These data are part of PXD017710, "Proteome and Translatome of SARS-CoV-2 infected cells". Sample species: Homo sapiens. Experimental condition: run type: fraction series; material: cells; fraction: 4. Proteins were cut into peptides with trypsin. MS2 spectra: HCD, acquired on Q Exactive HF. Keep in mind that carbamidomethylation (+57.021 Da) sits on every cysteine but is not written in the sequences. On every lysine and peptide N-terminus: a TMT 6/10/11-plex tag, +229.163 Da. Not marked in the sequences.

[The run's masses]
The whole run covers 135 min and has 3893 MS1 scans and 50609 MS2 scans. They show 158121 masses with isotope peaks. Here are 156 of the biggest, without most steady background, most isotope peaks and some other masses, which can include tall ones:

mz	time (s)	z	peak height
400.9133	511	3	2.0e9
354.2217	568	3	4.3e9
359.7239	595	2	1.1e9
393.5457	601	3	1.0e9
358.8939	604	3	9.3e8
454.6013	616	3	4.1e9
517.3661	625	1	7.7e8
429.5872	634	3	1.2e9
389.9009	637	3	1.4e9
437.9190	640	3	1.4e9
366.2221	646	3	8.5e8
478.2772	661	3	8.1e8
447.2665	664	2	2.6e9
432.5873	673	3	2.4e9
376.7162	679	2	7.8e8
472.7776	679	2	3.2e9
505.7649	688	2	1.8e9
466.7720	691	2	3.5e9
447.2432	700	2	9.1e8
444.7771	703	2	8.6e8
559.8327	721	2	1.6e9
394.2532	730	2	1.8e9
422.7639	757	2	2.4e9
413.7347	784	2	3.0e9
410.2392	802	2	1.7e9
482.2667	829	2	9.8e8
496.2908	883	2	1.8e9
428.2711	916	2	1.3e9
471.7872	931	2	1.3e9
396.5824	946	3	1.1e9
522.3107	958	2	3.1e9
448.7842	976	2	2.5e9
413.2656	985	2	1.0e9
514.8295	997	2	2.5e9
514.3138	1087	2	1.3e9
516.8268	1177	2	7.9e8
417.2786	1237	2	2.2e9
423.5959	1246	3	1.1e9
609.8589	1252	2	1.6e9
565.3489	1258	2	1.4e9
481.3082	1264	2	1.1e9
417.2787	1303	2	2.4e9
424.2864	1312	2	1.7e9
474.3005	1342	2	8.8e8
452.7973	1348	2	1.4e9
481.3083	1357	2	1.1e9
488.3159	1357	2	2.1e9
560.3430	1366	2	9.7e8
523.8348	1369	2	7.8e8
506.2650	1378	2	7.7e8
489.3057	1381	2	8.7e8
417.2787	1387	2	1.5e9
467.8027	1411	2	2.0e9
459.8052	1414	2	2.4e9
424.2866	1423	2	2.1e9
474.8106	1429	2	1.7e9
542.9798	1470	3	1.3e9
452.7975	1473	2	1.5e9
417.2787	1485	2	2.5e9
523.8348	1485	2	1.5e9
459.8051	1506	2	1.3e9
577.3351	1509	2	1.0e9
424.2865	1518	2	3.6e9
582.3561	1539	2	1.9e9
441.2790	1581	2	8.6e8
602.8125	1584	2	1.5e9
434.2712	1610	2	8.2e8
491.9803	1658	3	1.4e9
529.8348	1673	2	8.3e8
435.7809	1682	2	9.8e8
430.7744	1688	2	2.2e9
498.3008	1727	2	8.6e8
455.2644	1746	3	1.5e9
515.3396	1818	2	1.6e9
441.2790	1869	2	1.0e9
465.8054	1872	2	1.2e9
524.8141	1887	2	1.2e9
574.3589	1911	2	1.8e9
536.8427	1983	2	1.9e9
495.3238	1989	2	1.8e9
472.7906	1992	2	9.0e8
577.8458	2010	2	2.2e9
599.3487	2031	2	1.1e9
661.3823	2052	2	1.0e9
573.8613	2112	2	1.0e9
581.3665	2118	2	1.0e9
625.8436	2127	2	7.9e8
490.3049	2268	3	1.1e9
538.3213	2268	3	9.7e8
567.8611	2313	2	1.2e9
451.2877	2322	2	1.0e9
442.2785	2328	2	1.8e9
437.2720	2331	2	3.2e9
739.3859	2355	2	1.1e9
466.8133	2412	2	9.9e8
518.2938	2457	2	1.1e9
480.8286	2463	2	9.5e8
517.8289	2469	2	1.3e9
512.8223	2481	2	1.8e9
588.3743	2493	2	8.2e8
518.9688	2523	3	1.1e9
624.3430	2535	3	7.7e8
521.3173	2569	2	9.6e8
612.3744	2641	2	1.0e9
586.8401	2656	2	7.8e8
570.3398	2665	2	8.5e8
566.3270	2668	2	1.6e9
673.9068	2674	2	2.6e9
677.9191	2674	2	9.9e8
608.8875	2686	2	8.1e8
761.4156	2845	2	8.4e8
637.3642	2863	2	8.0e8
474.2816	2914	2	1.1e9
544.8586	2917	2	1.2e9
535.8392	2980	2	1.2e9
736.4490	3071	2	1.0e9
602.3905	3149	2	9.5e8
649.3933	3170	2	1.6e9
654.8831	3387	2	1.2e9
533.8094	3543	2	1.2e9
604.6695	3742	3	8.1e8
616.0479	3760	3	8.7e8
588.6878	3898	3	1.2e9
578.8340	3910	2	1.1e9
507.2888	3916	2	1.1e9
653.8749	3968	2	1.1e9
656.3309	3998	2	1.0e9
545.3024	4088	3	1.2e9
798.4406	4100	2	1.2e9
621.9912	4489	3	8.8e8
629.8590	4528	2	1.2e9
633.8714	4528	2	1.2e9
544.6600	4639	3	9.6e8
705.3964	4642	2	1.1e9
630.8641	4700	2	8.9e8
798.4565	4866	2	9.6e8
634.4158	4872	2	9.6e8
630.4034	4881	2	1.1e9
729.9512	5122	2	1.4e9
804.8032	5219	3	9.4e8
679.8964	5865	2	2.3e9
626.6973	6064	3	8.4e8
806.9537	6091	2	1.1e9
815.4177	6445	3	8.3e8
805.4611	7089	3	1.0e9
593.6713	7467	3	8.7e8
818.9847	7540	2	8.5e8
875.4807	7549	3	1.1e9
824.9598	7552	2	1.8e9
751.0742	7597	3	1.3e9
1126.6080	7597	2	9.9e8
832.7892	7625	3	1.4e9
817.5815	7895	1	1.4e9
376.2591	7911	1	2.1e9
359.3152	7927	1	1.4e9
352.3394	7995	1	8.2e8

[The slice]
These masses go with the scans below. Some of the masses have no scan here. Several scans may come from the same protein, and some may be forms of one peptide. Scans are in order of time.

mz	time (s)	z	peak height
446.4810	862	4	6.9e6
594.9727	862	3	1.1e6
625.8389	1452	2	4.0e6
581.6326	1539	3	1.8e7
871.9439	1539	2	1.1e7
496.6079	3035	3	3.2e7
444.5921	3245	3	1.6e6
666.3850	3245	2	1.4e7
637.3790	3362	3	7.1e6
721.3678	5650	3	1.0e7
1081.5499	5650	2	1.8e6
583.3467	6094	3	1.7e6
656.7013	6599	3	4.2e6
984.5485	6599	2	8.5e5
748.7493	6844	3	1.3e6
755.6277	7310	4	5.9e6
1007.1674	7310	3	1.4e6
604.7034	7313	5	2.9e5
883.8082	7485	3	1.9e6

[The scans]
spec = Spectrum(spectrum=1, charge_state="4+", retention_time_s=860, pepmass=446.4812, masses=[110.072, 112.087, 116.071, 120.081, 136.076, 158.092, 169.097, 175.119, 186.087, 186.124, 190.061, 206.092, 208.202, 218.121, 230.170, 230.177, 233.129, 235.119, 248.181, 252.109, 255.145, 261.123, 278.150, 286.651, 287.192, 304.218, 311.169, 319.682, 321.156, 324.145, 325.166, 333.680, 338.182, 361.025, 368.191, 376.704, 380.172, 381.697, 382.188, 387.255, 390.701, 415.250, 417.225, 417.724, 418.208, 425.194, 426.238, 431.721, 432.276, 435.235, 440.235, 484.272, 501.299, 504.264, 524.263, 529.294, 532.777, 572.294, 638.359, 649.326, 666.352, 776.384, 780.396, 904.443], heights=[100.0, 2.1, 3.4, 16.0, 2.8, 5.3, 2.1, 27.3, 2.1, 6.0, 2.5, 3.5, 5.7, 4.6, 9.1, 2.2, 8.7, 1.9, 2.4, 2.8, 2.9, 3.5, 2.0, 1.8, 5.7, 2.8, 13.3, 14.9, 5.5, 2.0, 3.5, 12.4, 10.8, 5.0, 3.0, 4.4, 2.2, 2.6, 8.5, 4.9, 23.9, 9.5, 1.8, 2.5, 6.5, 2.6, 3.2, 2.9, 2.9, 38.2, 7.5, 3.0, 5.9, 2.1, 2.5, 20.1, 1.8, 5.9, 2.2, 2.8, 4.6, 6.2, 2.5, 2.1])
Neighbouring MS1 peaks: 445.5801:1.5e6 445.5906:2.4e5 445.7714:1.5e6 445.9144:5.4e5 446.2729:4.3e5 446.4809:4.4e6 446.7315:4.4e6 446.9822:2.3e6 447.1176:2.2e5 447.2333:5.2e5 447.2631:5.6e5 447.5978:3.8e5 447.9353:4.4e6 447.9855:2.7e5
Call: GQNHNVQGFHPYR 99%
Source protein: DAZ-associated protein 1 (DAZAP1, Q96EP5)
Fragment ions: y1 (175.119), y2 (338.182), y3 (435.235), y3 2+ (218.121), y4 (572.294), y4 2+ (286.651), y6 (776.384), y7 (904.443), b1 (287.192), b2 (415.250), b3 (529.294), b4 (666.352), b4 2+ (333.680), b5 (780.396), b5 2+ (390.701), b6 2+ (440.235), b7 2+ (504.264), b8 2+ (532.777), y1-NH3 (158.092), y2-NH3 (321.156), y3-H2O (417.225), y3-NH3 (418.208), b4-NH3 (649.326), b4-NH3 2+ (325.166), b5-H2O 2+ (381.697), b5-NH3 2+ (382.188), b6-NH3 2+ (431.721), b8-NH3 2+ (524.263), a2 (387.255), a3 (501.299), a4 (638.359), int QG (186.087), int PY-CO (233.129), int HP (235.119), int NH (252.109), int PY (261.123), imm. H (110.072), imm. R-NH3 (112.087), imm. F (120.081), imm. Y (136.076), tag ion (230.170)

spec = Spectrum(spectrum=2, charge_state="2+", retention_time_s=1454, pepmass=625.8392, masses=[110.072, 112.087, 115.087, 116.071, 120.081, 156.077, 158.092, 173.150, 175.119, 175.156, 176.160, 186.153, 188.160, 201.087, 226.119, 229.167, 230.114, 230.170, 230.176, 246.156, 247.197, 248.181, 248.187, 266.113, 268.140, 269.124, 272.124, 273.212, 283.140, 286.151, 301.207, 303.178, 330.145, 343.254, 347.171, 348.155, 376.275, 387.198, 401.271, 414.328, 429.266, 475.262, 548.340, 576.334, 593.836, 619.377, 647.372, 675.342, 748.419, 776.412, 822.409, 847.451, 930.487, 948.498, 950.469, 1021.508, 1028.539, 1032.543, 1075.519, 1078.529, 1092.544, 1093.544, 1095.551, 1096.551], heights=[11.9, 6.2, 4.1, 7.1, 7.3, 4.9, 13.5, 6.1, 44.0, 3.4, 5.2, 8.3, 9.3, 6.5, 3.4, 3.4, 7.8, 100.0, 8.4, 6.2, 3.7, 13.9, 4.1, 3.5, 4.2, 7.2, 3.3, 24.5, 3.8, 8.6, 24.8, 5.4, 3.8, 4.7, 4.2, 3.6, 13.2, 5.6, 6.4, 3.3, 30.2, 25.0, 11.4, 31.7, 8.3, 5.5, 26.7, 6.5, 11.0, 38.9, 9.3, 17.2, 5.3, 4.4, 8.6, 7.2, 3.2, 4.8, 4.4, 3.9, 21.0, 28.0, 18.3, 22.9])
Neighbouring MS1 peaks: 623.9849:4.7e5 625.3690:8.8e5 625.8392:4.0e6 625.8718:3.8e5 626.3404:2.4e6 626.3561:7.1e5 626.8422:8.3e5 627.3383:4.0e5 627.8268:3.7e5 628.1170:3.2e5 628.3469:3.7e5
Call: AQFAEATQR 99%
Source protein: E3 UFM1-protein ligase 1 (UFL1, O94874)
Fragment ions: y1 (175.119), y2 (303.178), y4 (475.262), y6 (675.342), y7 (822.409), y8 (950.469), b1 (301.207), b2 (429.266), b3 (576.334), b4 (647.372), b5 (776.412), b6 (847.451), b7 (948.498), y1-NH3 (158.092), y2-NH3 (286.151), y3-NH3 (387.198), b7-H2O (930.487), a1 (273.212), a2 (401.271), a3 (548.340), a4 (619.377), a5 (748.419), int AE (201.087), int TQ (230.114), int AEA (272.124), int FAE-H2O (330.145), int QFA (347.171), int FAE (348.155), imm. R-NH3 (112.087), imm. F (120.081), tag ion (230.170)

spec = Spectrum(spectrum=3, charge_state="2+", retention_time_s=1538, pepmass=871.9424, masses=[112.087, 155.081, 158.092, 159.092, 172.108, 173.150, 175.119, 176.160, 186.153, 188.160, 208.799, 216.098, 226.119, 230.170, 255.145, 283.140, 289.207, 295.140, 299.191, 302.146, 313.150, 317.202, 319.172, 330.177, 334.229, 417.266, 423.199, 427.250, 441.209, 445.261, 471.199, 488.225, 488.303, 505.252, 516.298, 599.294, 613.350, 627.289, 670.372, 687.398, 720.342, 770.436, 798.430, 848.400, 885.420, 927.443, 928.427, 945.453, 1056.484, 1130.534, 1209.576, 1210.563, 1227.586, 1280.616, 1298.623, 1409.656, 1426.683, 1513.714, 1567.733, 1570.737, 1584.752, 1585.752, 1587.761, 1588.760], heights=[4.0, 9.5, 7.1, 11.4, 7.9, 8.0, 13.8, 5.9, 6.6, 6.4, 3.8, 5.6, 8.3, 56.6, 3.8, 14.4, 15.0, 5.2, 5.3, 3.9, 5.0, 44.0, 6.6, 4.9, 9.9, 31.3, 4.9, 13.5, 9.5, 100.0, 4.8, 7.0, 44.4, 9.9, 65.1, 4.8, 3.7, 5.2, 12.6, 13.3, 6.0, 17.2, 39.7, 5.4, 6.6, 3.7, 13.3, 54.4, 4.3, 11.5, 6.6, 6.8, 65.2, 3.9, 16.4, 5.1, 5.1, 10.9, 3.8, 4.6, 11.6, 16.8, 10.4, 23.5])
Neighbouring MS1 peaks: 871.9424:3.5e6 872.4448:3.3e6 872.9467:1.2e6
Call: SQAPGQPGASQWGSR 99%
Source protein: DAZ-associated protein 1 (DAZAP1, Q96EP5)
Fragment ions: y1 (175.119), y3 (319.172), y4 (505.252), y6 (720.342), y8 (848.400), y9 (945.453), y11 (1130.534), y12 (1227.586), y13 (1298.623), y14 (1426.683), b1 (317.202), b2 (445.261), b3 (516.298), b4 (613.350), b5 (670.372), b6 (798.430), y1-NH3 (158.092), y3-NH3 (302.146), y4-NH3 (488.225), y9-H2O (927.443), y9-NH3 (928.427), y10-NH3 (1056.484), y12-H2O (1209.576), y12-NH3 (1210.563), y13-H2O (1280.616), y14-NH3 (1409.656), b2-H2O (427.250), a1 (289.207), a2 (417.266), a3 (488.303), a6 (770.436), int PG (155.081), int SQ (216.098), int QP (226.119), int PGQ (283.140), int PGAS (313.150), int PGASQ (441.209), int PGASQW (627.289), imm. R-NH3 (112.087), imm. W (159.092), tag ion (230.170)

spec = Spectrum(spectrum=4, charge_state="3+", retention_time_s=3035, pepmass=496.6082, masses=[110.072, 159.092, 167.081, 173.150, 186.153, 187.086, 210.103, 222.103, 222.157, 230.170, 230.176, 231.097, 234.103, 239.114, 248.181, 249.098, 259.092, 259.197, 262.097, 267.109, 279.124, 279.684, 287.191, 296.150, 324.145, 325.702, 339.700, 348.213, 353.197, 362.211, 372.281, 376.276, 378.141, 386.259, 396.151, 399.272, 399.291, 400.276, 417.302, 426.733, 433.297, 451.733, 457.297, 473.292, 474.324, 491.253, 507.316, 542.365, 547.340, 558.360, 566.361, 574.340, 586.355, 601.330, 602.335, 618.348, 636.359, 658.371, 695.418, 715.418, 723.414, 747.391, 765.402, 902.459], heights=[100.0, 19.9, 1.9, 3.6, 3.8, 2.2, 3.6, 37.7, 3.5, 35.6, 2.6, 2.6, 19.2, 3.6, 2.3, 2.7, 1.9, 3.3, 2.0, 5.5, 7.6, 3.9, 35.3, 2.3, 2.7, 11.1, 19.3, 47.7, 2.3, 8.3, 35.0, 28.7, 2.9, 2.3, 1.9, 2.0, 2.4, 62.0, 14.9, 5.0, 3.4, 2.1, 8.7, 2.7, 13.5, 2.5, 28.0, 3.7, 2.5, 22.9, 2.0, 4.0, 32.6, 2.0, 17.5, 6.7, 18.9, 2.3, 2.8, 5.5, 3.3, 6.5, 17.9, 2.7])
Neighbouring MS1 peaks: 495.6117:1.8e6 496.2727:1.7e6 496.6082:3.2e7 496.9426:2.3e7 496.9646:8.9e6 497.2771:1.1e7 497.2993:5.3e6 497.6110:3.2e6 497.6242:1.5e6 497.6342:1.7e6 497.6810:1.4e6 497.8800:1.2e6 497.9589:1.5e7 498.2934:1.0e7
Call: GLWHEEMK 99%
Source protein: Ribonucleoside-diphosphate reductase large subunit (RRM1, P23921)
Fragment ions: y1 (376.276), y2 (507.316), y3 (636.359), y4 (765.402), y5 (902.459), y5 2+ (451.733), b1 (287.191), b2 (400.276), b3 (586.355), b4 (723.414), b4 2+ (362.211), b5 2+ (426.733), b6 2+ (491.253), y3-H2O (618.348), y4-H2O (747.391), a1 (259.197), a2 (372.281), a3 (558.360), a4 (695.418), int EE-CO (231.097), int HE-CO (239.114), int HE-H2O (249.098), int EE (259.092), int HE (267.109), int WH-CO (296.150), int WH (324.145), int HEE-H2O (378.141), int HEE (396.151), imm. H (110.072), imm. W (159.092), tag ion (230.170)
Likely also present: GVSEIVQNGK, charge 3, m/z 496.96; its peaks: b2 (386.259), y2 (433.297), b3 (473.292), y3 (547.340), b4 (602.335), b5 (715.418)

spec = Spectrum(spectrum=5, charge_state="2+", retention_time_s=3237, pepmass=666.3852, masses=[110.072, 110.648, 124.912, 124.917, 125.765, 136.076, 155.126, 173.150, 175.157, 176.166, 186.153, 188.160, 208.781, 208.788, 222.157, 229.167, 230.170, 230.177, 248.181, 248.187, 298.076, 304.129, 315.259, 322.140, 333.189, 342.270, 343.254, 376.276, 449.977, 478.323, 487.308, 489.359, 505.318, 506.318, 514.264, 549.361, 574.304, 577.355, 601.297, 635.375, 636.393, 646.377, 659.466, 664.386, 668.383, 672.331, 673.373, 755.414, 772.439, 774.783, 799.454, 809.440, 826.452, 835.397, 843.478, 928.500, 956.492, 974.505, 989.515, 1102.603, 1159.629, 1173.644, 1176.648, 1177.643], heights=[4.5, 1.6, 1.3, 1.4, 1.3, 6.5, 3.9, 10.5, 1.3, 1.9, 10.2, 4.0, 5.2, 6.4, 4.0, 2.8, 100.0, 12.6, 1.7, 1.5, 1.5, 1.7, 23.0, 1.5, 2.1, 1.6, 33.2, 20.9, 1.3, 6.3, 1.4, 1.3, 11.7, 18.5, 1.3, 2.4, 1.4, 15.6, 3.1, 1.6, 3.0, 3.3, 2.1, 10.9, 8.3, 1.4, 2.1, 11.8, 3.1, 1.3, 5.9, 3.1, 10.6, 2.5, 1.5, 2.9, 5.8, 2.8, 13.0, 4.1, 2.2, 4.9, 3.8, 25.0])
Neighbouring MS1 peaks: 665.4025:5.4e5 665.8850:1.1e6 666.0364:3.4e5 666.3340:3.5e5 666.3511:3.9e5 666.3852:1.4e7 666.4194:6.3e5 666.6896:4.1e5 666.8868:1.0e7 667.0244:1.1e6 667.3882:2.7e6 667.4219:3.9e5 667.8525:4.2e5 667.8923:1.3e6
Call: LYASYEK 99%
Source protein: Ribonucleoside-diphosphate reductase large subunit (RRM1, P23921)
Fragment ions: y1 (376.276), y2 (505.318), y3 (668.383), y4 (755.414), y5 (826.452), y6 (989.515), b1 (343.254), b2 (506.318), b3 (577.355), b4 (664.386), b6 (956.492), y2-H2O (487.308), b4-H2O (646.377), b5-H2O (809.440), a1 (315.259), a2 (478.323), a3 (549.361), a4 (636.393), a6 (928.500), int YAS-H2O (304.129), int YAS (322.140), imm. Y (136.076), tag ion (230.170)

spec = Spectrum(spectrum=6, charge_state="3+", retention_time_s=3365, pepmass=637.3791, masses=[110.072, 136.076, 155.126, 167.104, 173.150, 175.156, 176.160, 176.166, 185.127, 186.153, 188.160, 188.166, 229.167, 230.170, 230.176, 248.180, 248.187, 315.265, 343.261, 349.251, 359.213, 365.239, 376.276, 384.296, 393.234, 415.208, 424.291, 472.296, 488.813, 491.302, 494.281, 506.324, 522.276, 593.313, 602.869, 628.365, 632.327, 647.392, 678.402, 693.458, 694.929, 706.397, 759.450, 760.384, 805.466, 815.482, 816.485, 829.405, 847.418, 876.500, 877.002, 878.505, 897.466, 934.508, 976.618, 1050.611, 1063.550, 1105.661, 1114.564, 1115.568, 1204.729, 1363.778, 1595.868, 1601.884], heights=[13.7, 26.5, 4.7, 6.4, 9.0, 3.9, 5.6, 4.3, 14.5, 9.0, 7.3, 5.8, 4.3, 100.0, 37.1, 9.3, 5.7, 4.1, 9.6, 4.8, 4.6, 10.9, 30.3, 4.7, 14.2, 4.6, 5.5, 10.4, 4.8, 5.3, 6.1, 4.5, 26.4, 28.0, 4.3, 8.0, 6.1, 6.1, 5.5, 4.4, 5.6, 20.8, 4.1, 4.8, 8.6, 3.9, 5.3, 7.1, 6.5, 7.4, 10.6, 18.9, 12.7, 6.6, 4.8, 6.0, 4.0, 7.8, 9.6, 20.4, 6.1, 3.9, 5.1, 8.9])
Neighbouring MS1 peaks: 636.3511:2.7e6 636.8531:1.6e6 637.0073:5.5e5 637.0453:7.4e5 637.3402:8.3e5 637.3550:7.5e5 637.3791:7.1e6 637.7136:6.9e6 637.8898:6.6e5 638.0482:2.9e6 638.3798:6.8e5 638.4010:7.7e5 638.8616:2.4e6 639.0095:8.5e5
Call: YEAIVEENKK 99%
Source protein: c-Myc-binding protein (MYCBP, Q99417)
Fragment ions: y1 (376.276), y3 2+ (424.291), y4 (976.618), y4 2+ (488.813), y5 (1105.661), y6 (1204.729), y6 2+ (602.869), y8 2+ (694.929), y9 2+ (759.450), b1 (393.234), b2 (522.276), b3 (593.313), b4 (706.397), b5 (805.466), b6 (934.508), b7 (1063.550), a1 (365.239), a2 (494.281), a4 (678.402), imm. Y (136.076), tag ion (230.170)

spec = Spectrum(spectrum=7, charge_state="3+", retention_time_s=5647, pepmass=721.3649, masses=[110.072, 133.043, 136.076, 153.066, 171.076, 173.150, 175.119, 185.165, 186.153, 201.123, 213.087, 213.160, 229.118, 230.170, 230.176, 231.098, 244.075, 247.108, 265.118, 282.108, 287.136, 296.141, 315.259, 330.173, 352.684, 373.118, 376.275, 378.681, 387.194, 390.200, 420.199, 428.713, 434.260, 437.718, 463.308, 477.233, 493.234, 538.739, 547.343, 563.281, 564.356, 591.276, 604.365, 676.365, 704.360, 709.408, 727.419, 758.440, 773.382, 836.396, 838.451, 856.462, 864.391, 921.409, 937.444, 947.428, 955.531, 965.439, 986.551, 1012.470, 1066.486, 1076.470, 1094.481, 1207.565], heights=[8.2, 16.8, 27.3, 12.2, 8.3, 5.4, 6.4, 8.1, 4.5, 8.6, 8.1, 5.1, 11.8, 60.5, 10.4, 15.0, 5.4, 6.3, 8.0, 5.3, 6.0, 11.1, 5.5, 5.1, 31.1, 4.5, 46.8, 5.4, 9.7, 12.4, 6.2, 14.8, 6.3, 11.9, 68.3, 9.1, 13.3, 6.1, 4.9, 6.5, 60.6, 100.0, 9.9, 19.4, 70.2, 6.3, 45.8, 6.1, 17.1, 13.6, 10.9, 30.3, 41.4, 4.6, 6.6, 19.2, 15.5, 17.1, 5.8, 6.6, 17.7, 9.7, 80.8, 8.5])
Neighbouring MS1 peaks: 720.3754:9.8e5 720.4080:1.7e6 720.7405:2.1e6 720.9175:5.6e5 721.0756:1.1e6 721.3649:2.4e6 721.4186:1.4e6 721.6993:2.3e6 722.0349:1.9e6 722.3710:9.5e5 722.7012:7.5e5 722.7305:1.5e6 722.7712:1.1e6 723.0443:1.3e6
Call: CSNLCTEIVEYTSK 99%
Source protein: Ribonucleoside-diphosphate reductase large subunit (RRM1, P23921)
Fragment ions: y1 (376.275), y2 (463.308), y3 (564.356), y4 (727.419), y5 (856.462), y6 (955.531), b1 (390.200), b2 (477.233), b3 (591.276), b4 (704.360), b5 (864.391), b6 (965.439), b7 (1094.481), b8 (1207.565), y4-H2O (709.408), y5-H2O (838.451), b6-H2O (947.428), b7-H2O (1076.470), a3 (563.281), a4 (676.365), a5 (836.396), a6 (937.444), a7 (1066.486), int IV-CO (185.165), int VE-CO (201.123), int TE-H2O (213.087), int IV (213.160), int VE (229.118), int TE (231.098), int YT-H2O (247.108), int YT (265.118), imm. C(cam) (133.043), imm. Y (136.076), tag ion (230.170)

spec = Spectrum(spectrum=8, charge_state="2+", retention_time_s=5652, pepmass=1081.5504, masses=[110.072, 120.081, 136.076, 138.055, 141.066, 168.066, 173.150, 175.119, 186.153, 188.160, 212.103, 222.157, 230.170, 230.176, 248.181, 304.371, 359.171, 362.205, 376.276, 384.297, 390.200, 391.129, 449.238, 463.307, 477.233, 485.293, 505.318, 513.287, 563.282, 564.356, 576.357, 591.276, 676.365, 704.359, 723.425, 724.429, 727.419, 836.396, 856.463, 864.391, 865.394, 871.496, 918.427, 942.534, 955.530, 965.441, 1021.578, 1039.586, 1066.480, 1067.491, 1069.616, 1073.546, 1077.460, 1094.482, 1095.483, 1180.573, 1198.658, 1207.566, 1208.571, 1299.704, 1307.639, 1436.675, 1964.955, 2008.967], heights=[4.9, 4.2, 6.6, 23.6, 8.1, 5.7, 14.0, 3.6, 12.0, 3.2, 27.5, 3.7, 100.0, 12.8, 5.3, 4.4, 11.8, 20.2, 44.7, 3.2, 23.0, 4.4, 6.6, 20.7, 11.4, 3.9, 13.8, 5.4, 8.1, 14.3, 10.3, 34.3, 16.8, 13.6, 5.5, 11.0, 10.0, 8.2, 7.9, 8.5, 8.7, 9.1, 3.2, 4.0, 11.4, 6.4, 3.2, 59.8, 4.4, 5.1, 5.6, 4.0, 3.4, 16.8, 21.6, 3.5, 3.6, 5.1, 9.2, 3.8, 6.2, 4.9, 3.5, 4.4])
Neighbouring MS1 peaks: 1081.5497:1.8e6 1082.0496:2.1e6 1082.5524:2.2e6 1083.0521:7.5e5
The same neutral mass as scan 7, in a different charge state and at about the same time. Recurring here: that scan's b7, b8, y1, y2, y3, y4, y5 and y6.
Call: CSNLCTEIVEYTSK 99%
Source protein: Ribonucleoside-diphosphate reductase large subunit (RRM1, P23921)
Fragment ions: y1 (376.276), y2 (463.307), y3 (564.356), y4 (727.419), y5 (856.463), y6 (955.530), b1 (390.200), b2 (477.233), b3 (591.276), b4 (704.359), b5 (864.391), b6 (965.441), b7 (1094.482), b8 (1207.566), b7-NH3 (1077.460), a1 (362.205), a2 (449.238), a3 (563.282), a4 (676.365), a5 (836.396), a7 (1066.480), int CTE (391.129), imm. Y (136.076), tag ion (230.170), b5 isotope (865.394), a7 isotope (1067.491), b7 isotope (1095.483)

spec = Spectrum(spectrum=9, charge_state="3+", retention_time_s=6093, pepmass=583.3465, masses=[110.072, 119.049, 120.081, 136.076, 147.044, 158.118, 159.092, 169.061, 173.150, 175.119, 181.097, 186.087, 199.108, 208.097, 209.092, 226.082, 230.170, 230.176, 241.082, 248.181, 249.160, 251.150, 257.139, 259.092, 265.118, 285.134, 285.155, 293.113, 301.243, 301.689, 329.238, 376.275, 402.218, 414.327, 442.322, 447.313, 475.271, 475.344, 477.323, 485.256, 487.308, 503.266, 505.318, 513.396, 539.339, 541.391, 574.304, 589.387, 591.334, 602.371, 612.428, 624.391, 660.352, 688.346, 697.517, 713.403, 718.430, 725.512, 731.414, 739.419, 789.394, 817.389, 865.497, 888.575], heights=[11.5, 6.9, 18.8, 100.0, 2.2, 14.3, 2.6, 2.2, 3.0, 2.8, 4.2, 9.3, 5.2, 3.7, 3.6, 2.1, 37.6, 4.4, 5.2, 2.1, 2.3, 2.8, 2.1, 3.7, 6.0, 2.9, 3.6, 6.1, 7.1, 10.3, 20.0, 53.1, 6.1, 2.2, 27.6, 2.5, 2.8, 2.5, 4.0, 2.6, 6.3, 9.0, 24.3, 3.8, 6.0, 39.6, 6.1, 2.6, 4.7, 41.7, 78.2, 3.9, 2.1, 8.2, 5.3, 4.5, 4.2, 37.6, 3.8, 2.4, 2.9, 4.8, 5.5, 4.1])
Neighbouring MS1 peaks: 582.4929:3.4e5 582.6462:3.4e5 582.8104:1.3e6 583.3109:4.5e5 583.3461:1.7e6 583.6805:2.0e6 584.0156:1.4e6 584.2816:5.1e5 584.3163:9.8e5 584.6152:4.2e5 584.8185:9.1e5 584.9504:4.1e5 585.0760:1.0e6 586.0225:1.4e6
Call: VLVALYEEPEK 99%
Source protein: c-Myc-binding protein (MYCBP, Q99417)
Fragment ions: y1 (376.275), y2 (505.318), y3 (602.371), y3 2+ (301.689), y4 (731.414), b1 (329.238), b2 (442.322), b3 (541.391), b4 (612.428), b5 (725.512), b6 (888.575), y2-H2O (487.308), y4-H2O (713.403), a1 (301.243), a2 (414.327), a3 (513.396), a5 (697.517), int EE-H2O (241.082), int EE (259.092), int YE-CO (265.118), int YE (293.113), imm. Y (136.076), tag ion (230.170)

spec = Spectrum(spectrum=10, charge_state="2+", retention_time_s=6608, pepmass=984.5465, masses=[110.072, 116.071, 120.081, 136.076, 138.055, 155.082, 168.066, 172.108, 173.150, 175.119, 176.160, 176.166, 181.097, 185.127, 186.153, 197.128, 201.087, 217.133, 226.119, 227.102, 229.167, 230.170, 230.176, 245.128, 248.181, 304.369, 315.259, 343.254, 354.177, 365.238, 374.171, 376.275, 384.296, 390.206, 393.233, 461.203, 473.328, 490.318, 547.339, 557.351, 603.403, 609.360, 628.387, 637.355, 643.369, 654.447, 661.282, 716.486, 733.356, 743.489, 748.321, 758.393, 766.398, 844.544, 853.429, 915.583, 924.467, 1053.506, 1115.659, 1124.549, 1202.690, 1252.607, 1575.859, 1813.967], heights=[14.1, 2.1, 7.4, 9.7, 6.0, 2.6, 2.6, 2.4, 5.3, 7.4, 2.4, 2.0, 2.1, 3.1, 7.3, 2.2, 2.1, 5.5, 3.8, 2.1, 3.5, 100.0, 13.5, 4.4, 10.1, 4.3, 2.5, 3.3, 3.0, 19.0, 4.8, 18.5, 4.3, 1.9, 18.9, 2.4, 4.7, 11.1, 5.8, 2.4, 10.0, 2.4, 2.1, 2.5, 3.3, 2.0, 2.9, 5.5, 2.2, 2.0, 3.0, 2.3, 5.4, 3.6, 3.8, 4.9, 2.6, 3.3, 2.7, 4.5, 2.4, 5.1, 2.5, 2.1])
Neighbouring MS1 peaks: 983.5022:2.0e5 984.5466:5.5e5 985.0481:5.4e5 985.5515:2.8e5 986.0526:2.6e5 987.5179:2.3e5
Call: YPFESAEAQLLNK 99%
Source protein: Ribonucleoside-diphosphate reductase large subunit (RRM1, P23921)
Fragment ions: y1 (376.275), y2 (490.318), y3 (603.403), y4 (716.486), y5 (844.544), y6 (915.583), y8 (1115.659), y9 (1202.690), y12 (1575.859), b1 (393.233), b3 (637.355), b4 (766.398), b5 (853.429), b6 (924.467), b7 (1053.506), b8 (1124.549), b9 (1252.607), a1 (365.238), a3 (609.360), int PFE (374.171), int PFES (461.203), int PFESAE (661.282), imm. F (120.081), imm. Y (136.076), tag ion (230.170)

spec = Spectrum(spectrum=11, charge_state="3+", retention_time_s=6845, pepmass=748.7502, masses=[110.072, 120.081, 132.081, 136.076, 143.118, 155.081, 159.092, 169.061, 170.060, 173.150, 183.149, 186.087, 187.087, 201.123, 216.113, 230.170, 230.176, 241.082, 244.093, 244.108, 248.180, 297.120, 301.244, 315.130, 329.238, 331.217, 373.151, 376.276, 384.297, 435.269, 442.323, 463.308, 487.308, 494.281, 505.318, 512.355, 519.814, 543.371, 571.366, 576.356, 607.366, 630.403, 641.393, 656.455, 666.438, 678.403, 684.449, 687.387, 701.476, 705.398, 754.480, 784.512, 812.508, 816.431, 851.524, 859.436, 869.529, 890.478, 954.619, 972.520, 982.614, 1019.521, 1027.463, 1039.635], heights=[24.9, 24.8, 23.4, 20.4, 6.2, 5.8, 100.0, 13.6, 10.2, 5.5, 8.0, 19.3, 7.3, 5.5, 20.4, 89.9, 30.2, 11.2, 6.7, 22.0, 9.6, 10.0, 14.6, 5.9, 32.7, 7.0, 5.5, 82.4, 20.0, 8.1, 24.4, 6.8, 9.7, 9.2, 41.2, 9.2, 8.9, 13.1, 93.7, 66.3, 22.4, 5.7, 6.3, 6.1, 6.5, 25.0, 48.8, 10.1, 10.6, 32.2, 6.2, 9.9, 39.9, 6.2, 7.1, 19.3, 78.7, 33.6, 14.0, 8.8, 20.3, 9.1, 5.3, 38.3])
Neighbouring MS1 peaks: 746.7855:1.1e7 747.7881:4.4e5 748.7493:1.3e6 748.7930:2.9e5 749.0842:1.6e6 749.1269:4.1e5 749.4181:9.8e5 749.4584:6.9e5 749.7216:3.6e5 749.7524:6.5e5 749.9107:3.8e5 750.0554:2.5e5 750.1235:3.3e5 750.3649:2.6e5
Call: VLELQGLGWEGQEAEK 99%
Source protein: F-box/LRR-repeat protein 12 (FBXL12, Q9NXK8)
Fragment ions: y1 (376.276), y2 (505.318), y3 (576.356), y4 (705.398), y6 (890.478), y7 (1019.521), b1 (329.238), b2 (442.323), b3 (571.366), b4 (684.449), b5 (812.508), b6 (869.529), b7 (982.614), b8 (1039.635), y2-H2O (487.308), y4-H2O (687.387), y5-NH3 (816.431), b4-H2O (666.438), b6-H2O (851.524), a1 (301.244), a3 (543.371), a4 (656.455), a5 (784.512), a7 (954.619), int QG (186.087), int GW-CO (216.113), int GW (244.108), int EGQ-H2O (297.120), int EGQ (315.130), int GWE (373.151), imm. W (159.092), tag ion (230.170)

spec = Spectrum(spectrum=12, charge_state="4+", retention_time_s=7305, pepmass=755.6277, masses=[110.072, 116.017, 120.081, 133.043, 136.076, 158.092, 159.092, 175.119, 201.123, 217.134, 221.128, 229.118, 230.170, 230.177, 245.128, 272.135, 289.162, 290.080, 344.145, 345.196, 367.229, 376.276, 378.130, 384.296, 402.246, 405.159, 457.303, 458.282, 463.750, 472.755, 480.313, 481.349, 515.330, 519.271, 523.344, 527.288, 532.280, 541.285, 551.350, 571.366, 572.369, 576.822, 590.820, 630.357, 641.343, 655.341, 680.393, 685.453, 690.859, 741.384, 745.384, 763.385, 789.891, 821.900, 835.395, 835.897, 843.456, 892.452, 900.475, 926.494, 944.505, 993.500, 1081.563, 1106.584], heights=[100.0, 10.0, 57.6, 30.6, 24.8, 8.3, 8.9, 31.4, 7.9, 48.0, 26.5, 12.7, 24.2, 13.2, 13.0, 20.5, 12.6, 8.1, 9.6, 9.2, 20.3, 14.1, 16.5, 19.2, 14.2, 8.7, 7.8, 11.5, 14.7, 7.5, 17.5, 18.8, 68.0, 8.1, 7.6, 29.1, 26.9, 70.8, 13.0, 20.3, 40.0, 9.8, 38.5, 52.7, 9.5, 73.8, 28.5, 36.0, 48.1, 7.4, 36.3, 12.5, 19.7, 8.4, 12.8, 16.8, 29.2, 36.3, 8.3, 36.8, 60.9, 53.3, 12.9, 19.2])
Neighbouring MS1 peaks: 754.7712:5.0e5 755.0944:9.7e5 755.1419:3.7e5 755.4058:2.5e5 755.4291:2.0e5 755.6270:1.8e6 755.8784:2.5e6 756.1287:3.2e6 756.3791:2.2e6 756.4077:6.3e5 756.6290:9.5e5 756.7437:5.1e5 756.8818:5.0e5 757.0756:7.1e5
Call: HLAEYTHVEAECPFLTFDDLLNR 99%
Source protein: Asparagine--tRNA ligase, cytoplasmic (NARS1, O43776)
Fragment ions: y1 (175.119), y2 (289.162), y3 (402.246), y4 (515.330), y5 (630.357), y6 (745.384), y7 (892.452), y8 (993.500), y9 (1106.584), b1 (367.229), b2 (480.313), b3 (551.350), b4 (680.393), b5 (843.456), b6 (944.505), b6 2+ (472.755), b7 (1081.563), b7 2+ (541.285), b8 2+ (590.820), b9 2+ (655.341), b10 2+ (690.859), b12 2+ (835.395), y1-NH3 (158.092), y2-NH3 (272.135), b6-H2O (926.494), b6-H2O 2+ (463.750), b7-H2O 2+ (532.280), int VE-CO (201.123), int PF-CO (217.134), int VE (229.118), int PF (245.128), int EC (290.080), int DDL (344.145), int FDD (378.130), int CPF (405.159), imm. H (110.072), imm. F (120.081), imm. C(cam) (133.043), imm. Y (136.076), tag ion (230.170), b12 2+ isotope (835.897)

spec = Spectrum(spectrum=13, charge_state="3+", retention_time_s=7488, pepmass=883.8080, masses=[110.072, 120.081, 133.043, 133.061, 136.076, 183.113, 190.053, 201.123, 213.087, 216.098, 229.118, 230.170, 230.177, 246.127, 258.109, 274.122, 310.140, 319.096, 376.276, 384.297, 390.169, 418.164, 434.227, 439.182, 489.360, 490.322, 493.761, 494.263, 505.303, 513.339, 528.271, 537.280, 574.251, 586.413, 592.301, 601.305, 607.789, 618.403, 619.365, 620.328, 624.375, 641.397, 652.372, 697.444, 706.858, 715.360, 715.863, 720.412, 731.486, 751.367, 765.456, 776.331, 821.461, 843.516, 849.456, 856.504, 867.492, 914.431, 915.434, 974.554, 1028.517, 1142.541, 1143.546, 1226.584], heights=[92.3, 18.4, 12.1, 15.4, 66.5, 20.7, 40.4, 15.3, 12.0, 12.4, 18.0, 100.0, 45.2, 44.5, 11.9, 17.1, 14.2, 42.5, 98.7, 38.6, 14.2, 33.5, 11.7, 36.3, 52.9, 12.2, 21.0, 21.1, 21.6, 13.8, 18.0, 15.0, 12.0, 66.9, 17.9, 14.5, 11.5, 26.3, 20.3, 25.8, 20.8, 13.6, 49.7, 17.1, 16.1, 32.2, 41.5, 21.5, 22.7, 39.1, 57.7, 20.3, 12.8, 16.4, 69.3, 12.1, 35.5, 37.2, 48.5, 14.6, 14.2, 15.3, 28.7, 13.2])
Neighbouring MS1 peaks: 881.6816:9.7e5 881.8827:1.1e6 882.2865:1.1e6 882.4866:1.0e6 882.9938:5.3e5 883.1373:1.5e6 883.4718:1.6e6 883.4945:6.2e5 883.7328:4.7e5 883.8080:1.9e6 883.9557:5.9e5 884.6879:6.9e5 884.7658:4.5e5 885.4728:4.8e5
Call: LFETEHSQLDVMEQLELK selected as M+2 98%
Source protein: Negative elongation factor C/D (NELFCD, Q8IXH7)
Fragment ions: y1 (376.276), y2 (489.360), y3 (618.403), y4 (731.486), b2 (490.322), b3 (619.365), b4 (720.412), b5 (849.456), b6 2+ (493.761), b7 2+ (537.280), b8 2+ (601.305), b10 2+ (715.360), b7-H2O 2+ (528.271), b8-H2O 2+ (592.301), a5 (821.461), imm. H (110.072), imm. F (120.081), tag ion (230.170), b6 2+ isotope (494.263), b10 2+ isotope (715.863)

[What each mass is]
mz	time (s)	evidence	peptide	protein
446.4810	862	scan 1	GQNHNVQGFHPYR	DAZAP1
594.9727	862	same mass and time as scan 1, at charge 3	GQNHNVQGFHPYR	DAZAP1
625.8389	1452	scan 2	AQFAEATQR	UFL1
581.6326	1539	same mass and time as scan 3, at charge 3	SQAPGQPGASQWGSR	DAZAP1
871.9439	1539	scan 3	SQAPGQPGASQWGSR	DAZAP1
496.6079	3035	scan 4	GLWHEEMK	RRM1
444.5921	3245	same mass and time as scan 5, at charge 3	LYASYEK	RRM1
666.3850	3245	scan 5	LYASYEK	RRM1
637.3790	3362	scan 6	YEAIVEENKK	MYCBP
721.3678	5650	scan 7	CSNLCTEIVEYTSK	RRM1
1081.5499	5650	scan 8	CSNLCTEIVEYTSK	RRM1
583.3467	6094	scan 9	VLVALYEEPEK	MYCBP
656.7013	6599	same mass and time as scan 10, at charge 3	YPFESAEAQLLNK	RRM1
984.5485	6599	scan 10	YPFESAEAQLLNK	RRM1
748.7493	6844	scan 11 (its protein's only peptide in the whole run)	VLELQGLGWEGQEAEK	FBXL12 (rests on one peptide)
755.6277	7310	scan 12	HLAEYTHVEAECPFLTFDDLLNR	NARS1
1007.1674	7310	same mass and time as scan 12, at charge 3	HLAEYTHVEAECPFLTFDDLLNR	NARS1
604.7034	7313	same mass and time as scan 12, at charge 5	HLAEYTHVEAECPFLTFDDLLNR	NARS1
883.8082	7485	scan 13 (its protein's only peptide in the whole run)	LFETEHSQLDVMEQLELK selected as M+2	NELFCD (rests on one peptide)

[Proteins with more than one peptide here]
- Scans 1 and 3: 2 peptides of DAZ-associated protein 1 (DAZAP1, Q96EP5). These scans cover residues 195-209 and 394-406 of its 407 residues.
- Scans 4, 5, 7, 8 and 10: 4 peptides of Ribonucleoside-diphosphate reductase large subunit (RRM1, P23921). These scans cover residues 370-376, 425-438, 517-529 and 649-656 of its 792 residues.
- Scans 6 and 9: 2 peptides of c-Myc-binding protein (MYCBP, Q99417). These scans cover residues 30-40 and 76-85 of its 103 residues.